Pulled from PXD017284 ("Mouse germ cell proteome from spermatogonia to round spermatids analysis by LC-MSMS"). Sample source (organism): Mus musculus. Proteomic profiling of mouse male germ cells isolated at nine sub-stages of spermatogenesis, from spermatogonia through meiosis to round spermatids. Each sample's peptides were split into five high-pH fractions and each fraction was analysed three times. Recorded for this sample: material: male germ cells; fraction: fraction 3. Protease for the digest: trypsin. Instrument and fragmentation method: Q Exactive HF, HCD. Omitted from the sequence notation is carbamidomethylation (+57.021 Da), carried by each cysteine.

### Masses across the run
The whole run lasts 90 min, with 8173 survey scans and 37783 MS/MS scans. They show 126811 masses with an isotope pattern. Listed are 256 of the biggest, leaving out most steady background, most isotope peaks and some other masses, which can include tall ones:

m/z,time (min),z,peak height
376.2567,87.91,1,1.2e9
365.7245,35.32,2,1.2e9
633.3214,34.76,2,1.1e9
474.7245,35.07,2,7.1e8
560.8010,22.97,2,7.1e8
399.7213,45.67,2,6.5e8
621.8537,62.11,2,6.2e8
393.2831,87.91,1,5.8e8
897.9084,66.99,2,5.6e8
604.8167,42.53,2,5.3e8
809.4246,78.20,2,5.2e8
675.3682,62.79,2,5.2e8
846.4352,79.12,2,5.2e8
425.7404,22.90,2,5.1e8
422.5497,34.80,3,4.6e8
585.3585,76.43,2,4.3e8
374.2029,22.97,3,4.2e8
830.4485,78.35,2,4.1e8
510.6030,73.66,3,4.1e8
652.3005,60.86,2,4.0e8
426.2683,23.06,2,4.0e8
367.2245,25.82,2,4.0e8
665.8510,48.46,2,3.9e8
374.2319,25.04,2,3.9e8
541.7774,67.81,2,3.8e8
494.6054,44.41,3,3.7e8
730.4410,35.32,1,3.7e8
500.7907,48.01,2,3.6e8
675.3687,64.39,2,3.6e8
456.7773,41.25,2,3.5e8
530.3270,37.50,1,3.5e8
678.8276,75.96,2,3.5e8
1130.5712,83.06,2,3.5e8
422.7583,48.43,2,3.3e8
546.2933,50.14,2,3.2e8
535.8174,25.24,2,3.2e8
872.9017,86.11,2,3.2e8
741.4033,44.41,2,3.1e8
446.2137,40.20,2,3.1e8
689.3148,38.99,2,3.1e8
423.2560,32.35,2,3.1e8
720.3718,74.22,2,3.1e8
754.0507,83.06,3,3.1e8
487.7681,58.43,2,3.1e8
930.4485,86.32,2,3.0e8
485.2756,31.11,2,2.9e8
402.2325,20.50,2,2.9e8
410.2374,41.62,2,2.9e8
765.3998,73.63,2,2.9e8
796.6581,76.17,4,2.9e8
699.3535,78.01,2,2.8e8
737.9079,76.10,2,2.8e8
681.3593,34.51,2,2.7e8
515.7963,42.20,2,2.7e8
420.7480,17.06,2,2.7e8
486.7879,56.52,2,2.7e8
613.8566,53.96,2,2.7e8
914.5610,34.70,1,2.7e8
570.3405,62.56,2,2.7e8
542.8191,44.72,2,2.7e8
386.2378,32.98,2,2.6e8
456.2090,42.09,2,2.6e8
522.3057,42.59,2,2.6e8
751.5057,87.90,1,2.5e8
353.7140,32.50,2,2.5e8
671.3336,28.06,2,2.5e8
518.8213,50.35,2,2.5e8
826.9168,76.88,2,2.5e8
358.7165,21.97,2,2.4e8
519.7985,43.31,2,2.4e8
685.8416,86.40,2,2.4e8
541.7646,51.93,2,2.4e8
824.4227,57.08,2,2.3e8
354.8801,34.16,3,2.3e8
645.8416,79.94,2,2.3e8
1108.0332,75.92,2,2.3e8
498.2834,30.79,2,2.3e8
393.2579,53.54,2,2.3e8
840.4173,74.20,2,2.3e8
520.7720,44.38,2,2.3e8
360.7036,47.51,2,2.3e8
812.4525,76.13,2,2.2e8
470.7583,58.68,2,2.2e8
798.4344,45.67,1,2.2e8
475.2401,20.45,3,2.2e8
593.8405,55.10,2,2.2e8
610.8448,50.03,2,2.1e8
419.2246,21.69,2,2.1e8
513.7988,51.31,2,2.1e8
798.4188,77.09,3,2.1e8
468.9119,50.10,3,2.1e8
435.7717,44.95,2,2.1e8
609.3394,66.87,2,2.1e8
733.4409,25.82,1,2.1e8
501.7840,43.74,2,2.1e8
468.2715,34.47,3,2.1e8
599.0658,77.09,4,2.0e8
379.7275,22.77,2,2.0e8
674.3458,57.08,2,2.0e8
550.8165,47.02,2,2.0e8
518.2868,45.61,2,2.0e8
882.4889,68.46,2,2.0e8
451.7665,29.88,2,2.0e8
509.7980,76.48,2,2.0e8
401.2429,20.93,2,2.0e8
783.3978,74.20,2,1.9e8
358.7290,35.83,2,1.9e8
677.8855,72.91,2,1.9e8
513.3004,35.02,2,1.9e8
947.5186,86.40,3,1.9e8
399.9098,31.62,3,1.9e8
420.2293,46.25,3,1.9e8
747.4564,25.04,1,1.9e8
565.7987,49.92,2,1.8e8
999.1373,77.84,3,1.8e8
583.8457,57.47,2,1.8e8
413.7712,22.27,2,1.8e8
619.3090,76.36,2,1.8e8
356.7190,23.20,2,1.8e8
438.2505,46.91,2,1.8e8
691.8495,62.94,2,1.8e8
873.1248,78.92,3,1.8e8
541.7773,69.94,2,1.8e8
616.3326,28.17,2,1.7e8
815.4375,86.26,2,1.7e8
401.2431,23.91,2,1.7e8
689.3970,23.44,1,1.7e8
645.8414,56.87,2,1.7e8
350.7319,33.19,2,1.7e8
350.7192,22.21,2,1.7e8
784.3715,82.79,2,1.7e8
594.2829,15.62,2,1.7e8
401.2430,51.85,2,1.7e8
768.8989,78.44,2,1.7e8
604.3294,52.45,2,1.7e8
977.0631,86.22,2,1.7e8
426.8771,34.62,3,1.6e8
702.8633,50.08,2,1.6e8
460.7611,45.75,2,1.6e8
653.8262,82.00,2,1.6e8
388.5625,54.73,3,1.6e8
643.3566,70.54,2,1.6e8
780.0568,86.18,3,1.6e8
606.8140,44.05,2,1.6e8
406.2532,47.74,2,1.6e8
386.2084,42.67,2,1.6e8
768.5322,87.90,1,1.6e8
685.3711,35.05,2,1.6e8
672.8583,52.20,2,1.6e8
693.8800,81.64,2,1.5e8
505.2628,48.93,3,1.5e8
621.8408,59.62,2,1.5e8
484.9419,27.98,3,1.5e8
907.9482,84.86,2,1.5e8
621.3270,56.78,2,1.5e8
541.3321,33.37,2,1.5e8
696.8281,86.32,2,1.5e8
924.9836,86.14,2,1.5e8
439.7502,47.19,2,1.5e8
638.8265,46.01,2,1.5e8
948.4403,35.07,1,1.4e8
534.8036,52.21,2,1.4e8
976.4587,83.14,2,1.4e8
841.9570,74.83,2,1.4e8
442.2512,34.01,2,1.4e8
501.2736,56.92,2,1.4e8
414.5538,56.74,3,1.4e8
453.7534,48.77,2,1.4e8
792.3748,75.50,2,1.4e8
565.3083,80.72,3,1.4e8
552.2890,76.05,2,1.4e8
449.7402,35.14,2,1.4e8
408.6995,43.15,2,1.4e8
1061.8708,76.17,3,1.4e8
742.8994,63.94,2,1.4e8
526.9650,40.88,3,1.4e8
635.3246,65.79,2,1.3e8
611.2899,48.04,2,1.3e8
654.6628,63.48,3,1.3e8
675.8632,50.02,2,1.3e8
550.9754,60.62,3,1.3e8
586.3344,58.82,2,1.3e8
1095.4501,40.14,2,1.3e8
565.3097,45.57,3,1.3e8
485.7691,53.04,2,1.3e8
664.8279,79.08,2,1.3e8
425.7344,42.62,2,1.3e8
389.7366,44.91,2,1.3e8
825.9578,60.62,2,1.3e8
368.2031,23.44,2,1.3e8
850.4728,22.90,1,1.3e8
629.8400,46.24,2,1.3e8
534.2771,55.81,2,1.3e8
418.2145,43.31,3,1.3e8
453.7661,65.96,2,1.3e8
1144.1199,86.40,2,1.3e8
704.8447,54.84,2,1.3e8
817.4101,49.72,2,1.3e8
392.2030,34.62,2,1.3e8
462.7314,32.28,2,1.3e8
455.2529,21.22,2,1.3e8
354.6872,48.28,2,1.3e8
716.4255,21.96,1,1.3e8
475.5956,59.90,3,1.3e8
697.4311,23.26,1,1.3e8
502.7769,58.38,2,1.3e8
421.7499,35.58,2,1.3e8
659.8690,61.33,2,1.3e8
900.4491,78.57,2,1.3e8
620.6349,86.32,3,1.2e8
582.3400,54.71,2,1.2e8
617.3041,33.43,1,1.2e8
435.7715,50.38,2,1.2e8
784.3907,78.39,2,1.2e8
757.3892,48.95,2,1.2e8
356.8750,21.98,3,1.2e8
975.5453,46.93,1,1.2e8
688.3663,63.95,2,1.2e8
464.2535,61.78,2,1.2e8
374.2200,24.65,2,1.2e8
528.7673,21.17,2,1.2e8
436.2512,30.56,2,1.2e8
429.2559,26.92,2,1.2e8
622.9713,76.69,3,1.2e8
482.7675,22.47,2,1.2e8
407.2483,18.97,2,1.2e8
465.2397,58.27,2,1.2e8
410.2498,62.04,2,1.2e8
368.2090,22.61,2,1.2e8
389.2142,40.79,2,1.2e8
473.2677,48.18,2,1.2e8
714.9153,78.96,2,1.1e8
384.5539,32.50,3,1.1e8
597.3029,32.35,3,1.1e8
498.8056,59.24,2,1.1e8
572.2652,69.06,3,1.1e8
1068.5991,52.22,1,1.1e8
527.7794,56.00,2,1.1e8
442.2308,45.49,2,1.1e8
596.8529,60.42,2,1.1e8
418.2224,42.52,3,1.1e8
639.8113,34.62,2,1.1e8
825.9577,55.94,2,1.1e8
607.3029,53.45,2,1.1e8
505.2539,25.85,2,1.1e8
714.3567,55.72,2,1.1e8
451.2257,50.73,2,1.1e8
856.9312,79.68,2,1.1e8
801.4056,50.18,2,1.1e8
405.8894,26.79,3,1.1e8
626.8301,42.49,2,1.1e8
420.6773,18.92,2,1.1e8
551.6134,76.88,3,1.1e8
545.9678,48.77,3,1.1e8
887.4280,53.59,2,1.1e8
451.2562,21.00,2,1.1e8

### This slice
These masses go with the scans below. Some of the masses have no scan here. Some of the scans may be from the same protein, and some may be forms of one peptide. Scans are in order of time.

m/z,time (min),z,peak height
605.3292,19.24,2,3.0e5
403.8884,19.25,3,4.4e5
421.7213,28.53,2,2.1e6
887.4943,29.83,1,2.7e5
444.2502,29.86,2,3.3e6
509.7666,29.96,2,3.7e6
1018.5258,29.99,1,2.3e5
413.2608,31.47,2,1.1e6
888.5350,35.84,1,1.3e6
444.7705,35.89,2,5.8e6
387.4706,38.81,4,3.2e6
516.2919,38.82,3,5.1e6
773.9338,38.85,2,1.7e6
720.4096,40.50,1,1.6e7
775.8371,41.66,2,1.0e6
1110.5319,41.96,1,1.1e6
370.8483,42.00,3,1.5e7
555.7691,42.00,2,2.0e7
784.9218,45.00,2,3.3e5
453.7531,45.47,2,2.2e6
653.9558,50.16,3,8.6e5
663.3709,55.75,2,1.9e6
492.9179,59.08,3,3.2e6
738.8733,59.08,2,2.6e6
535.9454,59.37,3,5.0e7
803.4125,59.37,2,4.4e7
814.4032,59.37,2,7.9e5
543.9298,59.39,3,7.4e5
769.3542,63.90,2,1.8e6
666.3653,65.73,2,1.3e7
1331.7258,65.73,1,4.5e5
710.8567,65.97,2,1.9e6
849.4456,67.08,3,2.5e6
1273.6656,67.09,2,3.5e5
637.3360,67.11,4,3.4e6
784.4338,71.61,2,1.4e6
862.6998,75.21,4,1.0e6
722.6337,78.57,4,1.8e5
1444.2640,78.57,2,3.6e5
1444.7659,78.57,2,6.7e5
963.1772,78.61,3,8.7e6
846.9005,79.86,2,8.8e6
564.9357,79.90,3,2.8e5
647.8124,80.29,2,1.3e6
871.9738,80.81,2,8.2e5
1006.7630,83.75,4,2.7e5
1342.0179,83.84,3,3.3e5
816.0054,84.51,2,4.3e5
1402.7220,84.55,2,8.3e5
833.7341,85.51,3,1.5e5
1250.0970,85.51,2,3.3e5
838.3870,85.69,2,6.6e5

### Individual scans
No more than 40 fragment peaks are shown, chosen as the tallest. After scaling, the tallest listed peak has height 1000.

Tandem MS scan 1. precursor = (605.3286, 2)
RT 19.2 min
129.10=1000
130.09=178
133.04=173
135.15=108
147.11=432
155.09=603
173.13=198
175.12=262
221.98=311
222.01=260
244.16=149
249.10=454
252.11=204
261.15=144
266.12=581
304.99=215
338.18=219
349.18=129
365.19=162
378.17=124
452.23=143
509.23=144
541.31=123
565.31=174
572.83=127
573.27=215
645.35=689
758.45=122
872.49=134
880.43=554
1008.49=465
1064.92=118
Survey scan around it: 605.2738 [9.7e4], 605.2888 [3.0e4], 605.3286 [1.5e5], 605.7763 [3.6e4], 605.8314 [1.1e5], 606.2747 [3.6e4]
Best candidate: TVHNIPVTSNK (confident)
Peaks accounted for: 129.10: y1-H2O, 645.35: y6, 147.11: y1, 338.18: b3, 173.13: a2, 130.09: y1-NH3, 565.31: b5, 365.19: internal-HNI, 261.15: y2, 452.23: b4, 872.49: y8, 758.45: y7

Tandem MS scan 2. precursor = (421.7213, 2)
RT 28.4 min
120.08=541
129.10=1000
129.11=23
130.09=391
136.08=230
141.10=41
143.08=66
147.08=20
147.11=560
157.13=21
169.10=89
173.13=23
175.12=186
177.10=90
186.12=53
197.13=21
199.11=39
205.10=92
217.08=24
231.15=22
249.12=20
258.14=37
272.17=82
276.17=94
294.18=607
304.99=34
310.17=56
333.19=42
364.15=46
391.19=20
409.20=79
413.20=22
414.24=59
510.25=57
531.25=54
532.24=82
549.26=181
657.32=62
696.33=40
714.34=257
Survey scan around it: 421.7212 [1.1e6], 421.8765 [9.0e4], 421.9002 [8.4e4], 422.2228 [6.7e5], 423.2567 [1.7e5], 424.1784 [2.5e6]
Best candidate: KGFTDFK (confident)
Peaks accounted for: 129.10: y1-H2O, 294.18: y2, 147.11: y1, 120.08: imm F, 130.09: y1-NH3, 714.34: y6, 549.26: b5, 276.17: y2-H2O, 205.10: internal-GF, 177.10: internal-GF-CO, 169.10: b2-NH3, 532.24: b5-NH3, 409.20: y3, 657.32: y5, 510.25: y4, 531.25: b5-H2O, 186.12: b2, 364.15: internal-FTD, 333.19: b3, 696.33: b6, 217.08: internal-TD, 413.20: precursor-NH3++, 391.19: y3-H2O, 249.12: internal-FT

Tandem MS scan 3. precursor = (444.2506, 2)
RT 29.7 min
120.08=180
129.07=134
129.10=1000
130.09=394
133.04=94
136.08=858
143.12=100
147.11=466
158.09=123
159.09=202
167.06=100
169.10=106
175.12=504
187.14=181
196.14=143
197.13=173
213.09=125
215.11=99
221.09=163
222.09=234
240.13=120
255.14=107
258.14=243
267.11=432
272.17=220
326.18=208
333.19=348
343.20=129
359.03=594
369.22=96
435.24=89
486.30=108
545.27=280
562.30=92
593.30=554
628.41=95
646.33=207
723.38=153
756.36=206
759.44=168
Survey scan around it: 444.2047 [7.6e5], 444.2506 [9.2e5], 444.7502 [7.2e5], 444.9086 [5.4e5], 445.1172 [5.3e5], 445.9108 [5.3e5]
Best candidate: KTLPDWK (probable)
Peaks accounted for: 129.10: y1-H2O, 147.11: y1, 130.09: y1-NH3, 333.19: y2, 545.27: y4, 159.09: imm W, 723.38: b6-H2O

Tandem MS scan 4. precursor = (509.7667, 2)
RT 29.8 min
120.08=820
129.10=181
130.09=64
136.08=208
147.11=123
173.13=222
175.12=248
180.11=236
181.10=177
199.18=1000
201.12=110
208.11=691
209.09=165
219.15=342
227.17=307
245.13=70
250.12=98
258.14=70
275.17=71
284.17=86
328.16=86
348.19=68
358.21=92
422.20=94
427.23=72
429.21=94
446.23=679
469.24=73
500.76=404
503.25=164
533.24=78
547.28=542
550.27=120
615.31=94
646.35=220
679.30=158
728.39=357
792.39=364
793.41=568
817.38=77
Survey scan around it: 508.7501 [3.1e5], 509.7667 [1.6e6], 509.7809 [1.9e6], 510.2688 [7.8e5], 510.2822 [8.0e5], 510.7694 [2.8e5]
Best candidate: QPFVTPSSR (confident)
Peaks accounted for: 120.08: imm F, 208.11: b2-H2O, 446.23: y4, 793.41: y7, 547.28: y5, 500.76: precursor-H2O++, 175.12: y1, 173.13: internal-VT-CO, 646.35: y6, 209.09: b2-NH3, 201.12: internal-VT, 429.21: y4-NH3, 245.13: y2-NH3, 348.19: internal-FVT
Probably co-isolated: LILEQM[Oxidation]QK (2+, m/z 509.78): 147.11: y1, 227.17: b2, 275.17: y2, 422.20: y3, 550.27: y4, 679.30: y5, 792.39: y6

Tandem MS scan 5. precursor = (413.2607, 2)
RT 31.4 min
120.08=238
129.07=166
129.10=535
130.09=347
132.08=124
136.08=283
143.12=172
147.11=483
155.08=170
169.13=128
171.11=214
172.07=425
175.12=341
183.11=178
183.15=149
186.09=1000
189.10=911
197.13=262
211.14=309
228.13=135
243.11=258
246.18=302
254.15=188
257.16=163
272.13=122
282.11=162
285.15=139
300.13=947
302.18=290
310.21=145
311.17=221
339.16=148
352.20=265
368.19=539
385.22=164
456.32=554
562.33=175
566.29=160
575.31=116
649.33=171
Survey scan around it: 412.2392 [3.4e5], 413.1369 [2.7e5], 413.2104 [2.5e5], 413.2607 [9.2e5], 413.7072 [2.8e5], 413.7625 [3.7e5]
Best candidate: QAAVPLVK (probable)
Peaks accounted for: 456.32: y4, 129.10: y1-H2O, 147.11: y1, 130.09: y1-NH3, 246.18: y2, 352.20: b4-H2O, 562.33: b6-H2O

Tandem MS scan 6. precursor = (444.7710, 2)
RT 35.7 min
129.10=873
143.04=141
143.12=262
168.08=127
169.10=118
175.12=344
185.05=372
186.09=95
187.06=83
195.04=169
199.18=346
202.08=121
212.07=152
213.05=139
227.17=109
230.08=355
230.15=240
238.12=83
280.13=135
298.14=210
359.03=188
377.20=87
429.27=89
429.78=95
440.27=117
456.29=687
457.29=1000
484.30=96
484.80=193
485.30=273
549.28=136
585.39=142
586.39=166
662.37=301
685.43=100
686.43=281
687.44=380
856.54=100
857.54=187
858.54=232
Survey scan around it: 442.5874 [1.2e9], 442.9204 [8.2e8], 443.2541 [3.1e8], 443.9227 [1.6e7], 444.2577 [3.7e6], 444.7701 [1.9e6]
Best candidate: LLLTATEK (probable)
Peaks accounted for: 129.10: y1-H2O, 199.18: a2, 662.37: y6, 549.28: y5, 227.17: b2, 377.20: y3

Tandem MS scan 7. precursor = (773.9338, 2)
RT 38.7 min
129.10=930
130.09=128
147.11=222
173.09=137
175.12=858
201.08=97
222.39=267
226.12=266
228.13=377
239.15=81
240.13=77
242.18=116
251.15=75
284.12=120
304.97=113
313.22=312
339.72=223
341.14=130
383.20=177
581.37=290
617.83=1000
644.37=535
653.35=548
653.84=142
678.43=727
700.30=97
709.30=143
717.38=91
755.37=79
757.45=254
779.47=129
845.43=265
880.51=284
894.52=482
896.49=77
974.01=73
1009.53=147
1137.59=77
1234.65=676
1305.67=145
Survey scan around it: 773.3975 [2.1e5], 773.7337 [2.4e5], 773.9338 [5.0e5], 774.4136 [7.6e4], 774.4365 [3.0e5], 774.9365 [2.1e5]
Best candidate: IKAPQDHIGAVLER (confident)
Peaks accounted for: 617.83: y11++, 175.12: y1, 1234.65: y11, 653.35: y12++, 644.37: y6, 894.52: y8, 228.13: internal-GAV, 313.22: b3, 226.12: internal-PQ, 757.45: y7, 1009.53: y9, 1305.67: y12, 341.14: internal-PQD, 242.18: b2, 717.38: y13++, 1137.59: y10, 251.15: internal-HI

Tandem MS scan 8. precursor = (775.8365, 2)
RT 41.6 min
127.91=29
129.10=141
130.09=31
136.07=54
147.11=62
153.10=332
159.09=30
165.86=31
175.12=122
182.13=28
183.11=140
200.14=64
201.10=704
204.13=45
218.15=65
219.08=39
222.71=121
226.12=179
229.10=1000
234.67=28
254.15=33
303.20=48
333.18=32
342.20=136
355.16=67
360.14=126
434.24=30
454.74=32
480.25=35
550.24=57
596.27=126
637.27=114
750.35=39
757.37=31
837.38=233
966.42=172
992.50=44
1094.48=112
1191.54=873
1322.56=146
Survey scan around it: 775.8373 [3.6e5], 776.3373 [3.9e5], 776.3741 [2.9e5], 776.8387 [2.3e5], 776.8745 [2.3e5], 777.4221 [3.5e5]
Best candidate: PMMPQESLSGTGCR (confident)
Peaks accounted for: 229.10: b2, 1191.54: y11, 201.10: a2, 837.38: y8, 226.12: internal-PQ, 966.42: y9, 1322.56: y12, 596.27: y11++, 360.14: b3, 175.12: y1, 637.27: y6, 1094.48: y10, 355.16: internal-PQE, 550.24: y5, 750.35: y7

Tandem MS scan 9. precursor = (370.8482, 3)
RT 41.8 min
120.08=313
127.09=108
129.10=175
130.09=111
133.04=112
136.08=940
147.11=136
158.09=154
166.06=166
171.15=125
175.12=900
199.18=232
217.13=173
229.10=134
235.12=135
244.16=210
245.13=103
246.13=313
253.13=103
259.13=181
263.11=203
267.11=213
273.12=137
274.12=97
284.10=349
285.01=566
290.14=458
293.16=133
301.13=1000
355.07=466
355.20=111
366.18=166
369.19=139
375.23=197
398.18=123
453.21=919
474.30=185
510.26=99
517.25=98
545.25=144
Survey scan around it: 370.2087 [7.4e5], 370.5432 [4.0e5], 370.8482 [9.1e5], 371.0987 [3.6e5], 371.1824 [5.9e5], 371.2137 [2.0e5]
Best candidate: YHPFLYDR (confident)
Peaks accounted for: 301.13: b2, 136.08: imm Y, 453.21: y3, 175.12: y1, 290.14: y2, 120.08: imm F, 217.13: internal-PF-CO, 158.09: y1-NH3, 545.25: b4, 273.12: y2-NH3, 235.12: internal-HP, 398.18: b3, 245.13: internal-PF, 517.25: a4

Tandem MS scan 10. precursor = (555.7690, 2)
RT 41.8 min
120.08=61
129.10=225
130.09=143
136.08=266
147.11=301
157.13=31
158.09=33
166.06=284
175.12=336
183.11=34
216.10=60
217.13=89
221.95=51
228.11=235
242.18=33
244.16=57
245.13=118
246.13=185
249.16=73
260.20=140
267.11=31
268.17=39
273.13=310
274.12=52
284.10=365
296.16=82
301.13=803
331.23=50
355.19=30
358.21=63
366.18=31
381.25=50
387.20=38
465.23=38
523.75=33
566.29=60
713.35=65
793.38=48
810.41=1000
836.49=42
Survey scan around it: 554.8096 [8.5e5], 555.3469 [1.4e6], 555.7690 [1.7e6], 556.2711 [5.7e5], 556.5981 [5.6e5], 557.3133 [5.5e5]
Best candidate: YHPFLYDR (confident)
Peaks accounted for: 810.41: y6, 301.13: b2, 175.12: y1, 136.08: imm Y, 245.13: internal-PF, 217.13: internal-PF-CO, 713.35: y5, 358.21: internal-PFL, 120.08: imm F, 566.29: y4, 793.38: y6-NH3, 465.23: y7-H2O++, 158.09: y1-NH3

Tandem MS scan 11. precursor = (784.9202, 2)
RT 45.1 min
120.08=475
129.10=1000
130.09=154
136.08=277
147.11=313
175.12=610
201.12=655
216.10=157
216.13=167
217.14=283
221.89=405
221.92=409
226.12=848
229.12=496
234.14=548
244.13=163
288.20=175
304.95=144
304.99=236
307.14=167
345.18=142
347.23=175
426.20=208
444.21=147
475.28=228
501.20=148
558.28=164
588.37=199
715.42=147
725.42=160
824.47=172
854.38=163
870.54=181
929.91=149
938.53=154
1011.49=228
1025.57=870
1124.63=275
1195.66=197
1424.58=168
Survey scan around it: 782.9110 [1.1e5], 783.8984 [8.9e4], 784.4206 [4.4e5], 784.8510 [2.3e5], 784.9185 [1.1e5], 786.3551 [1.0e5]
Best candidate: GSVEAVSNVHLLQSK with an M+1 precursor (confident)
Peaks accounted for: 129.10: y1-H2O, 1025.57: y9, 226.12: b3-H2O, 234.14: y2, 147.11: y1, 1124.63: y10, 475.28: y4, 426.20: b5-H2O, 588.37: y5, 1195.66: y11, 216.13: a3, 244.13: b3, 725.42: y6, 130.09: y1-NH3, 938.53: y8, 444.21: b5, 345.18: y3-NH3

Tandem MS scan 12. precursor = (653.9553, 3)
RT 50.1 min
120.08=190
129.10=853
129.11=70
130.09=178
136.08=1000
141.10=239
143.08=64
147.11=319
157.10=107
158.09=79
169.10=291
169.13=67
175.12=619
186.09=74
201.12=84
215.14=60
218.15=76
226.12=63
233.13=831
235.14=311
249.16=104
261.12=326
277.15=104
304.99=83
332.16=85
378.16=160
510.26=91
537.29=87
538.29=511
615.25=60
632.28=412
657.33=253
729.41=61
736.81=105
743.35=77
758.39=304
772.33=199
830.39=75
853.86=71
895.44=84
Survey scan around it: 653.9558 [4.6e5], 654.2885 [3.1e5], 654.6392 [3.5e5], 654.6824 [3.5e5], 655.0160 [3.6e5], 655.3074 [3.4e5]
Best candidate: GVPYASCTDNHTFSTFR (confident)
Peaks accounted for: 136.08: imm Y, 129.10: a2, 233.13: internal-PY-CO, 175.12: y1, 261.12: internal-PY, 657.33: y5, 772.33: y13++, 120.08: imm F, 157.10: b2, 736.81: y12++, 510.26: y4, 332.16: internal-PYA, 895.44: y7, 158.09: y1-NH3, 853.86: y14++, 129.11: imm R

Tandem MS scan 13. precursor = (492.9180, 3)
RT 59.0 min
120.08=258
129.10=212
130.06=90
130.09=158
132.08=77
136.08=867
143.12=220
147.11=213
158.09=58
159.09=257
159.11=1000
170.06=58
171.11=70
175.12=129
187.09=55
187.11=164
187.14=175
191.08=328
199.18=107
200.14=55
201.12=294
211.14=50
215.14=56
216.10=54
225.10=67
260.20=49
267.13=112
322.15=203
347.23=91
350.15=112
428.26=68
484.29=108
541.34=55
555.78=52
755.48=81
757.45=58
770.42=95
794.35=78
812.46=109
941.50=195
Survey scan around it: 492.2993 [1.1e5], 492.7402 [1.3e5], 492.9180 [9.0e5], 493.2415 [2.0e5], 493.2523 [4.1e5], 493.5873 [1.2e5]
Best candidate: SVYWENTLHSLK (confident)
Peaks accounted for: 159.11: a2, 136.08: imm Y, 201.12: internal-SL, 159.09: imm W, 147.11: y1, 129.10: y1-H2O, 322.15: internal-YW-CO, 941.50: y8, 187.14: internal-TL-CO, 187.11: b2, 130.09: y1-NH3, 350.15: internal-YW, 812.46: y7, 484.29: y4, 347.23: y3, 225.10: internal-HS, 215.14: internal-TL, 555.78: y9-NH3++, 260.20: y2

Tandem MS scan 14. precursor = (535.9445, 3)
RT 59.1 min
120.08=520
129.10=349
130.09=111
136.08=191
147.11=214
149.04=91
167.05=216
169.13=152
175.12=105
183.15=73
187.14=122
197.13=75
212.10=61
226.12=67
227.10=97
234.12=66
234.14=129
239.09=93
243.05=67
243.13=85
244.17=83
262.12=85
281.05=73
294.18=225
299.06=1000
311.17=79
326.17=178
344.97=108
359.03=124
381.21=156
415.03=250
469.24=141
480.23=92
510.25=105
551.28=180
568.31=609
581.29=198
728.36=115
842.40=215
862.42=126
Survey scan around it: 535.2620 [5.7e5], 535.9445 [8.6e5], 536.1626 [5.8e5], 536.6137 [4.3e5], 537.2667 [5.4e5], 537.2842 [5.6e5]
Best candidate: KNPEVPVNFAEFSK (confident)
Peaks accounted for: 568.31: b5, 120.08: imm F, 129.10: y1-H2O, 842.40: y7, 147.11: y1, 581.29: y5, 551.28: b5-NH3, 326.17: internal-PEV, 381.21: y3, 469.24: b4, 234.14: y2, 728.36: y6, 130.09: y1-NH3, 510.25: y4, 311.17: internal-PVN, 226.12: b2-NH3

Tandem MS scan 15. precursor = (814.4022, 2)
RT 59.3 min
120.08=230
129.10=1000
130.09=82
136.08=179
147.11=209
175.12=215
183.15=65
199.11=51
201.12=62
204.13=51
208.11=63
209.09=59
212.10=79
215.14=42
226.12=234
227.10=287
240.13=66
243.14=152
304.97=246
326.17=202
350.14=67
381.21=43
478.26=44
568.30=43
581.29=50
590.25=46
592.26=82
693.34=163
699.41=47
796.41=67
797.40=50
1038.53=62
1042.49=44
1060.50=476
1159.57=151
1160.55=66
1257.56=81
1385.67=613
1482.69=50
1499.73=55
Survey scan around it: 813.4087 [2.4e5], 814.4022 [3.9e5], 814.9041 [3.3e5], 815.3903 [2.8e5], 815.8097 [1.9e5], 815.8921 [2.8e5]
Best candidate: KNPEVPVNFAEFSK + a sodium ion in place of a proton (+21.982 Da) (site open) (possible)
Peaks accounted for: 129.10: y1-H2O, 1385.67: y12, 1060.50: y9, 227.10: internal-PE, 226.12: b2-NH3, 120.08: imm F, 147.11: y1, 326.17: internal-PEV, 693.34: y12++, 243.14: b2, 1159.57: y10, 130.09: y1-NH3, 212.10: internal-NP, 209.09: internal-PE-H2O, 199.11: internal-PE-CO, 1482.69: y13-NH3, 1042.49: y9-H2O, 381.21: y3

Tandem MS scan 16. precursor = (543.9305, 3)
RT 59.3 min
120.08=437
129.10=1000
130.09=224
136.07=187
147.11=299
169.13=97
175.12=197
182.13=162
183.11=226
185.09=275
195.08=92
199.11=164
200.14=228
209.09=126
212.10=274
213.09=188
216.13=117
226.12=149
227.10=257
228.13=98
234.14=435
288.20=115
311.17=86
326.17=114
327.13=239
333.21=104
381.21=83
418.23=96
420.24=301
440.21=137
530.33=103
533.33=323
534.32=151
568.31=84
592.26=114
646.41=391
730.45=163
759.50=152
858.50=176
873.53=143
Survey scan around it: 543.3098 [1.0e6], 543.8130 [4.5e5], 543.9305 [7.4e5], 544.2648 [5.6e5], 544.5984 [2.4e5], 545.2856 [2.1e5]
Best candidate: KNPEVPVNFAEFSK plus an aluminium ion in place of three protons (+23.958 Da), site not determined (possible)
Peaks accounted for: 129.10: y1-H2O, 120.08: imm F, 234.14: y2, 147.11: y1, 130.09: y1-NH3, 226.12: b2-NH3, 440.21: internal-NPEV, 216.13: y2-H2O, 326.17: internal-PEV, 311.17: internal-PVN, 568.31: b5, 381.21: y3

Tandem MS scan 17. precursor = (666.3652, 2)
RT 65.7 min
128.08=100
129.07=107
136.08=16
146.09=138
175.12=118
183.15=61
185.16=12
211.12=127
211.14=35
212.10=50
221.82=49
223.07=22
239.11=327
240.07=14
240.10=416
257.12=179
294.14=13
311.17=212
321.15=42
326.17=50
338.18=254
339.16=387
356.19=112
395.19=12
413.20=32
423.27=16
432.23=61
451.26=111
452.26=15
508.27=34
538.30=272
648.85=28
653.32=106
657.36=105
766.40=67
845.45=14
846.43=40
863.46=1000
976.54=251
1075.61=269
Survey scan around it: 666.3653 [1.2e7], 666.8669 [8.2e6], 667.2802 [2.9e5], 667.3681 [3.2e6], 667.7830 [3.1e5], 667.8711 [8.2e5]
Best candidate: QQVLPLDSIYR (confident)
Peaks accounted for: 863.46: y7, 240.10: b2-NH3, 339.16: b3-NH3, 239.11: b2-H2O, 538.30: y4, 1075.61: y9, 338.18: y2, 976.54: y8, 257.12: b2, 175.12: y1, 356.19: b3, 451.26: y3, 653.32: y5, 657.36: precursor-H2O++, 766.40: y6, 183.15: internal-LP-CO, 432.23: y7++, 326.17: internal-PLD, 321.15: y2-NH3, 846.43: y7-NH3, 211.14: internal-LP, 413.20: internal-PLDS, 136.08: imm Y, 845.45: y7-H2O

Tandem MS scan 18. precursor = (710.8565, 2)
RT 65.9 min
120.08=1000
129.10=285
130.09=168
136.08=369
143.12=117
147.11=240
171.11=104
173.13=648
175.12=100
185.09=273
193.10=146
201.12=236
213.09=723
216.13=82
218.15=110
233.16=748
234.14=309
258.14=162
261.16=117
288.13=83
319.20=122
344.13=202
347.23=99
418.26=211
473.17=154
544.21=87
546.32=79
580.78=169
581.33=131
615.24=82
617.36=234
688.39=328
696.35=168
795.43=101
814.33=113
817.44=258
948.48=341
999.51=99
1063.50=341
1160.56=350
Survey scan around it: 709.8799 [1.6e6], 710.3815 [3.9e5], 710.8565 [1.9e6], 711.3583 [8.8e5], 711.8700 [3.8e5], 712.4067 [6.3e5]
Best candidate: FLPDMEAAQALSK (confident)
Peaks accounted for: 120.08: imm F, 233.16: a2, 213.09: internal-PD, 173.13: internal-LS-CO, 1160.56: y11, 1063.50: y10, 948.48: y9, 688.39: y7, 234.14: y2, 129.10: y1-H2O, 185.09: internal-PD-CO, 817.44: y8, 147.11: y1, 201.12: internal-LS, 617.36: y6, 418.26: y4, 344.13: internal-PDM, 580.78: y11++, 130.09: y1-NH3, 473.17: internal-PDME, 261.16: b2, 347.23: y3, 544.21: internal-PDMEA, 216.13: y2-H2O, 615.24: internal-PDMEAA, 546.32: y5

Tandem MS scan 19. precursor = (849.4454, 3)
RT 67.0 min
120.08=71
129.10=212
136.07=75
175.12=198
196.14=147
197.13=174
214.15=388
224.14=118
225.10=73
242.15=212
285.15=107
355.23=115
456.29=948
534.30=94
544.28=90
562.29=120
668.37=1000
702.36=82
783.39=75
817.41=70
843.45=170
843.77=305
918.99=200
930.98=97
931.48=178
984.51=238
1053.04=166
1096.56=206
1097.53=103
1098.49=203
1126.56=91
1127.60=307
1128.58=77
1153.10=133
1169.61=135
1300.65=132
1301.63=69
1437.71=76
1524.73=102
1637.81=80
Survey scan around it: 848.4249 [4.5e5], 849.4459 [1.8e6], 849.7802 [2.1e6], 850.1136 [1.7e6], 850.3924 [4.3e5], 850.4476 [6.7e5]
Best candidate: QLLSHMGSTRPLVTELDPDAPIR (probable)
Peaks accounted for: 668.37: y6, 456.29: y4, 214.15: a2, 843.77: precursor-NH3+++, 984.51: y18++, 242.15: b2, 1096.56: y20++, 918.99: y17++, 175.12: y1, 931.48: b17-NH3++, 843.45: precursor-H2O+++, 1053.04: y19++, 1153.10: y21++, 562.29: b5-NH3, 224.14: b2-H2O, 355.23: b3, 930.98: b17-H2O++, 1126.56: y10, 702.36: b13-NH3++, 783.39: y7, 225.10: internal-SH, 817.41: b15-NH3++

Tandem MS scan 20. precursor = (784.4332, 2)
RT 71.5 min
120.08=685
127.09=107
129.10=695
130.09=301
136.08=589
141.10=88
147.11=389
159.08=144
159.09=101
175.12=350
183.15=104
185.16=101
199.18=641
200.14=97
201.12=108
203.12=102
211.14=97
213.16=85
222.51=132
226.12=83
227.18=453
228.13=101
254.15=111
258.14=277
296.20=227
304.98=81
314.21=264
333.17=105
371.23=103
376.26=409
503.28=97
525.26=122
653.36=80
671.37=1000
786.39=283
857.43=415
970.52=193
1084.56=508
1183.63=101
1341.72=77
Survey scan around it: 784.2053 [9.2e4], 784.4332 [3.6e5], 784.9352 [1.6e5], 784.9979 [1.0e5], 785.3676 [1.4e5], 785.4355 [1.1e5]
Best candidate: LLSAVNLADPAGLADK (confident)
Peaks accounted for: 671.37: y7, 129.10: y1-H2O, 199.18: a2, 1084.56: y11, 227.18: b2, 857.43: y9, 147.11: y1, 130.09: y1-NH3, 786.39: y8, 258.14: internal-SAV, 314.21: b3, 296.20: b3-H2O, 970.52: y10, 159.08: internal-SA, 201.12: internal-LS, 333.17: y3, 371.23: internal-LSAV, 1183.63: y12, 228.13: internal-NL, 503.28: y5, 200.14: internal-NL-CO, 226.12: internal-PAG, 653.36: y7-H2O, 1341.72: y14

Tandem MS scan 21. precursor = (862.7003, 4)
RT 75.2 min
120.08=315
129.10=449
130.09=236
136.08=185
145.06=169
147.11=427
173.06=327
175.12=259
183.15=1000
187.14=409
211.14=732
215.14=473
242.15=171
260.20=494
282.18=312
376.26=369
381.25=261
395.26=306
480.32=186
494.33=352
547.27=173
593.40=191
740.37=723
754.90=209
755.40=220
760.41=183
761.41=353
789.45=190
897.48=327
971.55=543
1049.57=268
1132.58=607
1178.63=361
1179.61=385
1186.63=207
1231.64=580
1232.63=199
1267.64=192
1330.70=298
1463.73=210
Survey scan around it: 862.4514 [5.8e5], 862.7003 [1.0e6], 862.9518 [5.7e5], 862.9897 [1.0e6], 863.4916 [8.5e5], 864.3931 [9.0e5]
Best candidate: DGEPIVTQLHPGPIIVHDGHFSQPLGSTDLLR with an M+2 precursor (possible)
Peaks accounted for: 971.55: y9, 1178.63: y22++, 761.41: y7, 173.06: b2, 120.08: imm F, 175.12: y1, 755.40: y14-H2O++, 1186.63: y11, 145.06: a2

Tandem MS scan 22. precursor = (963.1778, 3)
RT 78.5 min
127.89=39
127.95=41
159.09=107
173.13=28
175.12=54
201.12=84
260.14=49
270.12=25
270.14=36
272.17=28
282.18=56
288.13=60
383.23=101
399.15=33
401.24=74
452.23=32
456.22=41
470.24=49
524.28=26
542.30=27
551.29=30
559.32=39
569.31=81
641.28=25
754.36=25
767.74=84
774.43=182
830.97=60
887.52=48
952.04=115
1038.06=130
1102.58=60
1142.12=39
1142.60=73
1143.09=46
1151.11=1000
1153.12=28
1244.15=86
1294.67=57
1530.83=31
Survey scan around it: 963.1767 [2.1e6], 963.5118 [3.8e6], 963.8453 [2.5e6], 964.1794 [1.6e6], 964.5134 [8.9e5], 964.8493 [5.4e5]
Best candidate: LSVTWPEGDELLPNEVRPAGTPIGALR (probable)
Peaks accounted for: 1151.11: y22++, 774.43: y15++, 1038.06: y20++, 952.04: y18++, 159.09: imm W, 383.23: b4-H2O, 1244.15: y23++, 201.12: b2, 569.31: b5-H2O, 401.24: b4, 1142.60: y22-NH3++, 830.97: y16++, 1102.58: y21++, 1294.67: y24++, 282.18: b3-H2O, 175.12: y1, 887.52: y17++, 399.15: internal-PEGD, 1530.83: y15-NH3, 173.13: a2, 641.28: internal-PEGDEL

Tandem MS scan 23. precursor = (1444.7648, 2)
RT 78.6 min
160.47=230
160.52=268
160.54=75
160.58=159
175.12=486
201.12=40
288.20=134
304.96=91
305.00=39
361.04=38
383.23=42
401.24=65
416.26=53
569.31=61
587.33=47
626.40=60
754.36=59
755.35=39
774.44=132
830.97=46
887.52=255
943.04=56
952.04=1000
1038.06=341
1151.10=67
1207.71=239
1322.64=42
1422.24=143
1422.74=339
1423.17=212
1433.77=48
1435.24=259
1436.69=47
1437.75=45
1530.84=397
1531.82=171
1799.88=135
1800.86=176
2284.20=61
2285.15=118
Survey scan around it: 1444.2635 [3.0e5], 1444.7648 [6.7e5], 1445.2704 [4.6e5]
Best candidate: LSVTWPEGDELLPNEVRPAGTPIGALR with an M+1 precursor (confident)
Peaks accounted for: 952.04: y18++, 175.12: y1, 1530.84: y15-NH3, 1038.06: y20++, 1435.24: precursor-H2O++, 887.52: y17++, 1207.71: y12, 288.20: y2, 774.44: y15++, 1151.10: y22++, 401.24: b4, 2284.20: y22-NH3, 569.31: b5-H2O, 626.40: y6, 943.04: y18-H2O++, 416.26: y4, 1433.77: y14-NH3, 587.33: b5, 830.97: y16++, 1322.64: b12-H2O, 383.23: b4-H2O, 201.12: b2

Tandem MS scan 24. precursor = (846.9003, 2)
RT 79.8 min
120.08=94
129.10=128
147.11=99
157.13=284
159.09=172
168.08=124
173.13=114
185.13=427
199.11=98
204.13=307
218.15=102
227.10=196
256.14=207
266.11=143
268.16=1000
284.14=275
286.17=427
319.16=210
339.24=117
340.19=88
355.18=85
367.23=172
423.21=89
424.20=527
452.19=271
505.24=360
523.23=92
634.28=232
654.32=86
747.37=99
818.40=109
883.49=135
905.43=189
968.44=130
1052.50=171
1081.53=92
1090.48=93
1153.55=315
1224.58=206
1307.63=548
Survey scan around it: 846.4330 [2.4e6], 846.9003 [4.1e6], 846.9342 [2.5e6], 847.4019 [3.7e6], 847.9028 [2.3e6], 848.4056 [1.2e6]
Best candidate: QGPWATFSAIEWDGK (confident)
Peaks accounted for: 505.24: y4, 1153.55: y10, 204.13: y2, 452.19: b4-NH3, 634.28: y5, 319.16: y3, 1224.58: y11, 905.43: y8, 159.09: imm W, 1052.50: y9, 266.11: b3-NH3, 129.10: y1-H2O, 168.08: b2-H2O, 818.40: y7, 747.37: y6, 147.11: y1, 120.08: imm F, 523.23: b5-NH3, 355.18: internal-PWA
Probably co-isolated: ALTVPELTQQMFDAK (2+, m/z 846.44): 185.13: b2, 218.15: y2, 286.17: b3, 968.44: y8, 1081.53: y9, 1307.63: y11

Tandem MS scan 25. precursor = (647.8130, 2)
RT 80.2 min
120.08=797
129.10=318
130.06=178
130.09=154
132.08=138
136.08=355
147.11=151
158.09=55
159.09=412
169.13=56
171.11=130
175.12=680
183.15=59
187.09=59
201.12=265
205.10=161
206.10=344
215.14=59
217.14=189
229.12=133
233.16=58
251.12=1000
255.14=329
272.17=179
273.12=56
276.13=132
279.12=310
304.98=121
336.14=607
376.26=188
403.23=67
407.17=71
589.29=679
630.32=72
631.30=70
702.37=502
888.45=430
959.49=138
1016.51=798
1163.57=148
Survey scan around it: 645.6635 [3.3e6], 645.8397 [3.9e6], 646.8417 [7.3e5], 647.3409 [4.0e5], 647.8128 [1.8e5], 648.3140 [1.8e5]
Best candidate: MFGAWLGELDR (confident)
Peaks accounted for: 251.12: a2, 1016.51: y9, 120.08: imm F, 175.12: y1, 589.29: y5, 336.14: b3, 702.37: y6, 888.45: y7, 159.09: imm W, 279.12: b2, 201.12: internal-LD-CO, 205.10: internal-FG, 1163.57: y10, 959.49: y8, 229.12: internal-LD, 276.13: internal-FGA, 171.11: internal-LG, 407.17: b4, 403.23: y3, 273.12: y2-NH3, 158.09: y1-NH3

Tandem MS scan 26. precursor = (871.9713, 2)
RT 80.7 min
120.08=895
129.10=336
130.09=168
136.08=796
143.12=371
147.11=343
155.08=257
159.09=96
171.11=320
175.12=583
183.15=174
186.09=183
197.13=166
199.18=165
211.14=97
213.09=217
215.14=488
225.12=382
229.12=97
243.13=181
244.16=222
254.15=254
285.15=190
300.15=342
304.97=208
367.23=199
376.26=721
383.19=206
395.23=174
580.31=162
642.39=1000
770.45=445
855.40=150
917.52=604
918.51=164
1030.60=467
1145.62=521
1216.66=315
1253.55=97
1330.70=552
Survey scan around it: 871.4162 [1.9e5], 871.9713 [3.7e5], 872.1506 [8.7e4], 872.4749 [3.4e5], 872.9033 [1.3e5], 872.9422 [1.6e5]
Best candidate: ELGLNADLFQPASLVR (confident)
Peaks accounted for: 642.39: y6, 120.08: imm F, 917.52: y8, 175.12: y1, 1330.70: y12, 1145.62: y10, 215.14: a2, 1030.60: y9, 770.45: y7, 225.12: b2-H2O, 143.12: internal-LG-CO, 300.15: b3, 171.11: internal-LG, 1216.66: y11, 285.15: internal-GLN, 186.09: internal-NA, 243.13: b2, 395.23: b4-H2O, 580.31: b6-H2O, 229.12: internal-DL

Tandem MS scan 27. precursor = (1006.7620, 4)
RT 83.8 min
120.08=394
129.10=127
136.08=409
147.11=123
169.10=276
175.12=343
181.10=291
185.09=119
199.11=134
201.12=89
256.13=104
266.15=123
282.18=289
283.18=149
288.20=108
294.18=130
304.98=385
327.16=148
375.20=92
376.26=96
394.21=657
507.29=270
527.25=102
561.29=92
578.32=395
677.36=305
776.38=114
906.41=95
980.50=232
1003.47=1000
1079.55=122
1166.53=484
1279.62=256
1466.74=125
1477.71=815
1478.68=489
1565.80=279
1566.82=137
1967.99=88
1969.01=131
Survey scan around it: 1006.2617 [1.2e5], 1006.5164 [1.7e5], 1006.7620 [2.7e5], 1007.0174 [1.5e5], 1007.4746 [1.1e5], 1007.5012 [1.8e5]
Best candidate: AAIEDYLLPTHLEVPSFAPPAQLAPTIYPSEEGVTER with an M+2 precursor (probable)
Peaks accounted for: 1003.47: y9, 1477.71: y13, 394.21: internal-PPAQ, 1166.53: y10, 136.08: imm Y, 578.32: internal-PPAQLA, 120.08: imm F, 175.12: y1, 677.36: internal-PTHLEV, 181.10: internal-PT-H2O, 282.18: internal-LAP, 1565.80: b14, 169.10: internal-AP, 507.29: internal-PPAQL, 1279.62: y11, 199.11: internal-PT, 1969.01: b18 isotope, 1466.74: b13, 266.15: internal-APP, 185.09: internal-PS, 776.38: b7, 906.41: y8, 561.29: y5, 201.12: internal-VT, 1967.99: b18

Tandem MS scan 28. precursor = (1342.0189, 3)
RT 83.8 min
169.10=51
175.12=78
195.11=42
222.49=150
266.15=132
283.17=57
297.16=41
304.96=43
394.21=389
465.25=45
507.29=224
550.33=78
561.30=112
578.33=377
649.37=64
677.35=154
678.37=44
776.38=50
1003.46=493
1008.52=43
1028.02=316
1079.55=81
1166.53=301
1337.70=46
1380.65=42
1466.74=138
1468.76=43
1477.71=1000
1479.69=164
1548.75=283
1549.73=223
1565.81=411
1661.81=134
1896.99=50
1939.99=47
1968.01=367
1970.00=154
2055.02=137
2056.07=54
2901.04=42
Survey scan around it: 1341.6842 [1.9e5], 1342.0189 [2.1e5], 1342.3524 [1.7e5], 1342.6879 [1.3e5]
Best candidate: AAIEDYLLPTHLEVPSFAPPAQLAPTIYPSEEGVTER with an M+2 precursor (probable)
Peaks accounted for: 1477.71: y13, 1003.46: y9, 1565.81: b14, 394.21: internal-PPAQ, 578.33: internal-PPAQLA, 1968.01: b18, 1028.02: y19++, 1166.53: y10, 1548.75: y14, 507.29: internal-PPAQL, 677.35: internal-PTHLEV, 1466.74: b13, 2055.02: y19, 1661.81: y15, 266.15: internal-APP, 561.30: y5, 175.12: y1, 169.10: internal-AP, 776.38: b7, 1896.99: b17, 1939.99: y18-H2O, 1337.70: b12, 195.11: internal-PP, 1380.65: y12, 297.16: internal-PAQ

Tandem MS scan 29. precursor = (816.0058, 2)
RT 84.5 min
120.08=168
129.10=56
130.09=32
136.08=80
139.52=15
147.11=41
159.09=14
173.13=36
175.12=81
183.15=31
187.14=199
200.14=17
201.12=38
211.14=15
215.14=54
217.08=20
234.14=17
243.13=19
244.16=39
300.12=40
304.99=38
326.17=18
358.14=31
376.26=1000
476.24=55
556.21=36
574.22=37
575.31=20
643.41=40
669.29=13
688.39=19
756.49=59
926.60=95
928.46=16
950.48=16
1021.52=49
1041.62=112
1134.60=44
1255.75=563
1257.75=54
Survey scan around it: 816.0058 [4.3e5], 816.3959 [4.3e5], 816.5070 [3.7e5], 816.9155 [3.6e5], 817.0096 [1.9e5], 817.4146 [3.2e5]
Best candidate: no reliable match

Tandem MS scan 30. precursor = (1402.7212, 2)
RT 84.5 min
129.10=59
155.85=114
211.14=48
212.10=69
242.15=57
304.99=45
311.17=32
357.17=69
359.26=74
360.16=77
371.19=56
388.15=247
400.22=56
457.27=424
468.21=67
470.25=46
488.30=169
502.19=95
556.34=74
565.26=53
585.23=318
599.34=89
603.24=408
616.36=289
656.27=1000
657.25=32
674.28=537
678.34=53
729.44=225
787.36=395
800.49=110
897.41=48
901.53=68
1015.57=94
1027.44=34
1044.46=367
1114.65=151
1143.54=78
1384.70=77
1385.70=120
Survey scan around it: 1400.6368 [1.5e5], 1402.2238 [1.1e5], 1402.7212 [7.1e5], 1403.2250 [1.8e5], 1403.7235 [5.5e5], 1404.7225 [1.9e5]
Best candidate: QLENPLIVQLCDQWDNPALVPNVK with an M+1 precursor (possible)
Peaks accounted for: 457.27: y4, 556.34: y5, 468.21: b4-NH3, 129.10: y1-H2O, 242.15: b2, 371.19: b3, 565.26: b5-NH3, 678.34: b6-NH3

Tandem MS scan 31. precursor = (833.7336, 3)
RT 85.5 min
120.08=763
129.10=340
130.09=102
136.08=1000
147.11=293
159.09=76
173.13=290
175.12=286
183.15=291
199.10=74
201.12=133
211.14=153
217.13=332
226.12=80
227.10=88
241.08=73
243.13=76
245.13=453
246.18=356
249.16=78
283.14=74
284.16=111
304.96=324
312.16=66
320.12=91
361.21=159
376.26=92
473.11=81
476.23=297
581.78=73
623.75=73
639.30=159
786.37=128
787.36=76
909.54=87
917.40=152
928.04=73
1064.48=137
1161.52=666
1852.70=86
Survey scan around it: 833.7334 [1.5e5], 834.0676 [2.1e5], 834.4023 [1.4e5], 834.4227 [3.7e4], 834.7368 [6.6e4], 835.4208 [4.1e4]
Best candidate: LSTVSGTLESYSLPFMFYN[Deamidated]DVK (probable)
Peaks accounted for: 136.08: imm Y, 120.08: imm F, 1161.52: y9, 245.13: internal-PF, 246.18: y2, 129.10: y1-H2O, 217.13: internal-PF-CO, 476.23: y4, 147.11: y1, 183.15: internal-LP-CO, 173.13: a2, 639.30: y5, 361.21: y3, 211.14: internal-LP, 917.40: y7, 1064.48: y8, 201.12: b2, 786.37: y6, 284.16: b3-H2O, 130.09: y1-NH3, 243.13: internal-LE

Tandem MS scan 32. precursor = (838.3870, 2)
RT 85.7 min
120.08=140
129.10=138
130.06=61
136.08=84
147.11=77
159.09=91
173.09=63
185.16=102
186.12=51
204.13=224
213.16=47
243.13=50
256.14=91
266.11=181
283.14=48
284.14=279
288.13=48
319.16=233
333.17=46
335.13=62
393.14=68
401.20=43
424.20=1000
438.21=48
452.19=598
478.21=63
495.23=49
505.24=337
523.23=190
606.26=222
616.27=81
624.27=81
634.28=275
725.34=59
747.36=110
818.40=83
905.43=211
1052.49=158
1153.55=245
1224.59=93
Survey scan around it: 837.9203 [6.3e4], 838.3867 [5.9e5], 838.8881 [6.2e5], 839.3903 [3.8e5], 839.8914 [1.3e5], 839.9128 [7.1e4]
Relative to scan 24, this peptide measures about 17.03 Da lighter. The peaks in common include that scan's y4, y5, y6, y7, y8, y9, y10 and y11.
Best candidate: [Gln->pyro-Glu]-QGPWATFSAIEWDGK (confident)
Peaks accounted for: 424.20: a4, 452.19: b4, 505.24: y4, 284.14: internal-PW, 634.28: y5, 1153.55: y10, 319.16: y3, 204.13: y2, 606.26: b6-H2O, 905.43: y8, 523.23: b5, 266.11: b3, 1052.49: y9, 120.08: imm F, 129.10: y1-H2O, 747.36: y6, 1224.59: y11, 159.09: imm W, 256.14: internal-PW-CO, 818.40: y7, 624.27: b6, 616.27: y5-H2O, 147.11: y1, 173.09: internal-AT, 186.12: y2-H2O, 243.13: internal-IE, 495.23: a5

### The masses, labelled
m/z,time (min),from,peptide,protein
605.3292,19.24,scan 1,TVHNIPVTSNK,Abr
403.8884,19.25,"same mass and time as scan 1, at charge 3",TVHNIPVTSNK,Abr
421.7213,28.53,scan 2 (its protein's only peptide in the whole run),KGFTDFK,Hexa (rests on one peptide)
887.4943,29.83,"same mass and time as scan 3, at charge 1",KTLPDWK,Smchd1
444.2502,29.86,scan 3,KTLPDWK,Smchd1
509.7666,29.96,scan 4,QPFVTPSSR,Nup107
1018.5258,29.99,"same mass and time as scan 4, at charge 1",QPFVTPSSR,Nup107
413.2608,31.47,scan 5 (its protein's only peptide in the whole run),QAAVPLVK,Gse1 (rests on one peptide)
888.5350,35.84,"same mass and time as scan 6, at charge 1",LLLTATEK,Trmt10c
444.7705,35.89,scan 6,LLLTATEK,Trmt10c
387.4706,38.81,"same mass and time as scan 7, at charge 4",IKAPQDHIGAVLER,Gnl2
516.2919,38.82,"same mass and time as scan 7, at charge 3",IKAPQDHIGAVLER,Gnl2
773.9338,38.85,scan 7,IKAPQDHIGAVLER,Gnl2
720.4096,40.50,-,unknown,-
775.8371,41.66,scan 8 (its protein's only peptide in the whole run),PMMPQESLSGTGCR,Prrc2b (rests on one peptide)
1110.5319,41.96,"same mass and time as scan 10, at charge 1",YHPFLYDR,Smchd1
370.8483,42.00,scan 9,YHPFLYDR,Smchd1
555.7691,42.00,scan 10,YHPFLYDR,Smchd1
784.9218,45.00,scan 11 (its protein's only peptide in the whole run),GSVEAVSNVHLLQSK with an M+1 precursor,Rreb1 (rests on one peptide)
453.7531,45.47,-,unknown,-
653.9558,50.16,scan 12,GVPYASCTDNHTFSTFR,Cul7
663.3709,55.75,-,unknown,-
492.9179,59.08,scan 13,SVYWENTLHSLK,Nup107
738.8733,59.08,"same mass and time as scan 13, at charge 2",SVYWENTLHSLK,Nup107
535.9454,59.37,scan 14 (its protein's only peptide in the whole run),KNPEVPVNFAEFSK,Hmgb3 (rests on one peptide)
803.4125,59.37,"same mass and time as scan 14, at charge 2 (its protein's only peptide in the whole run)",KNPEVPVNFAEFSK,Hmgb3 (rests on one peptide)
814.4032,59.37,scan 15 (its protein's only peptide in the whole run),"KNPEVPVNFAEFSK, carrying a sodium ion in place of a proton (+21.982 Da) at an undetermined site (only a guess)","Hmgb3, if the peptide is right (rests on one peptide)"
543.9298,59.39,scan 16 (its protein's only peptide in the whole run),"KNPEVPVNFAEFSK and an aluminium ion in place of three protons (+23.958 Da), position not fixed by the fragments (only a guess)","Hmgb3, if the peptide is right (rests on one peptide)"
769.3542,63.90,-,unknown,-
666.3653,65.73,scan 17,QQVLPLDSIYR,Smchd1
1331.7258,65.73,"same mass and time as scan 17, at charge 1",QQVLPLDSIYR,Smchd1
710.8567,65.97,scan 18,FLPDMEAAQALSK,Cul7
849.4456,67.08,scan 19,QLLSHMGSTRPLVTELDPDAPIR,Nup107
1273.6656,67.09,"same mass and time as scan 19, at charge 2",QLLSHMGSTRPLVTELDPDAPIR,Nup107
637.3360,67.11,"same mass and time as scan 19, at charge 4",QLLSHMGSTRPLVTELDPDAPIR,Nup107
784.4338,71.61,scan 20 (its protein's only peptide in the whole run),LLSAVNLADPAGLADK,Atg2a (rests on one peptide)
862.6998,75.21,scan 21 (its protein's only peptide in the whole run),DGEPIVTQLHPGPIIVHDGHFSQPLGSTDLLR with an M+2 precursor (uncertain),"Atg2a, if the peptide is right (rests on one peptide)"
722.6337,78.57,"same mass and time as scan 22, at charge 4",LSVTWPEGDELLPNEVRPAGTPIGALR,Smchd1
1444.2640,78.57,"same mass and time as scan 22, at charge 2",LSVTWPEGDELLPNEVRPAGTPIGALR,Smchd1
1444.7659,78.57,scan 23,LSVTWPEGDELLPNEVRPAGTPIGALR with an M+1 precursor,Smchd1
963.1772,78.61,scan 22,LSVTWPEGDELLPNEVRPAGTPIGALR,Smchd1
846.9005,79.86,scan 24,QGPWATFSAIEWDGK,Smchd1
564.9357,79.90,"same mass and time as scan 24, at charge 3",QGPWATFSAIEWDGK,Smchd1
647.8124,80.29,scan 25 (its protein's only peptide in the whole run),MFGAWLGELDR,Raph1 (rests on one peptide)
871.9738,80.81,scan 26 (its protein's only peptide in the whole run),ELGLNADLFQPASLVR,Hectd3 (rests on one peptide)
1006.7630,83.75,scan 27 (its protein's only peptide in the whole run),AAIEDYLLPTHLEVPSFAPPAQLAPTIYPSEEGVTER with an M+2 precursor,Atg2a (rests on one peptide)
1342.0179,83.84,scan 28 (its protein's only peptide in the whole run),AAIEDYLLPTHLEVPSFAPPAQLAPTIYPSEEGVTER with an M+2 precursor,Atg2a (rests on one peptide)
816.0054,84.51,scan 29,unknown,-
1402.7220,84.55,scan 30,QLENPLIVQLCDQWDNPALVPNVK with an M+1 precursor (uncertain),"Smchd1, if the peptide is right"
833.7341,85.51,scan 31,LSTVSGTLESYSLPFMFYN[Deamidated]DVK,Smchd1
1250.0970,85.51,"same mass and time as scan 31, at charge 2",LSTVSGTLESYSLPFMFYN[Deamidated]DVK,Smchd1
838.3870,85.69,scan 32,[Gln->pyro-Glu]-QGPWATFSAIEWDGK,Smchd1

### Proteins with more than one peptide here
- Scans 3, 9, 10, 17, 22, 23, 24, 31 and 32: 6 peptides of Structural maintenance of chromosomes flexible hinge domain-containing protein 1 (Smchd1, Q6P5D8). These scans cover residues 429-436, 593-607, 693-719, 1598-1619 and 1772-1789 of its 2007 residues. Scan 30 may belong here too.
- Scans 4, 13 and 19: 3 peptides of Nuclear pore complex protein Nup107 (Nup107, Q8BH74). These scans cover residues 61-69, 295-306 and 309-331 of its 926 residues.
- Scans 12 and 18: 2 peptides of Cullin-7 (Cul7, Q8VE73). These scans cover residues 1007-1019 and 1673-1689 of its 1689 residues.
- Scans 20, 27 and 28: 2 peptides of Autophagy-related protein 2 homolog A (Atg2a, Q6P4T0). These scans cover residues 300-315 and 977-1013 of its 1914 residues. Scan 21 may belong here too.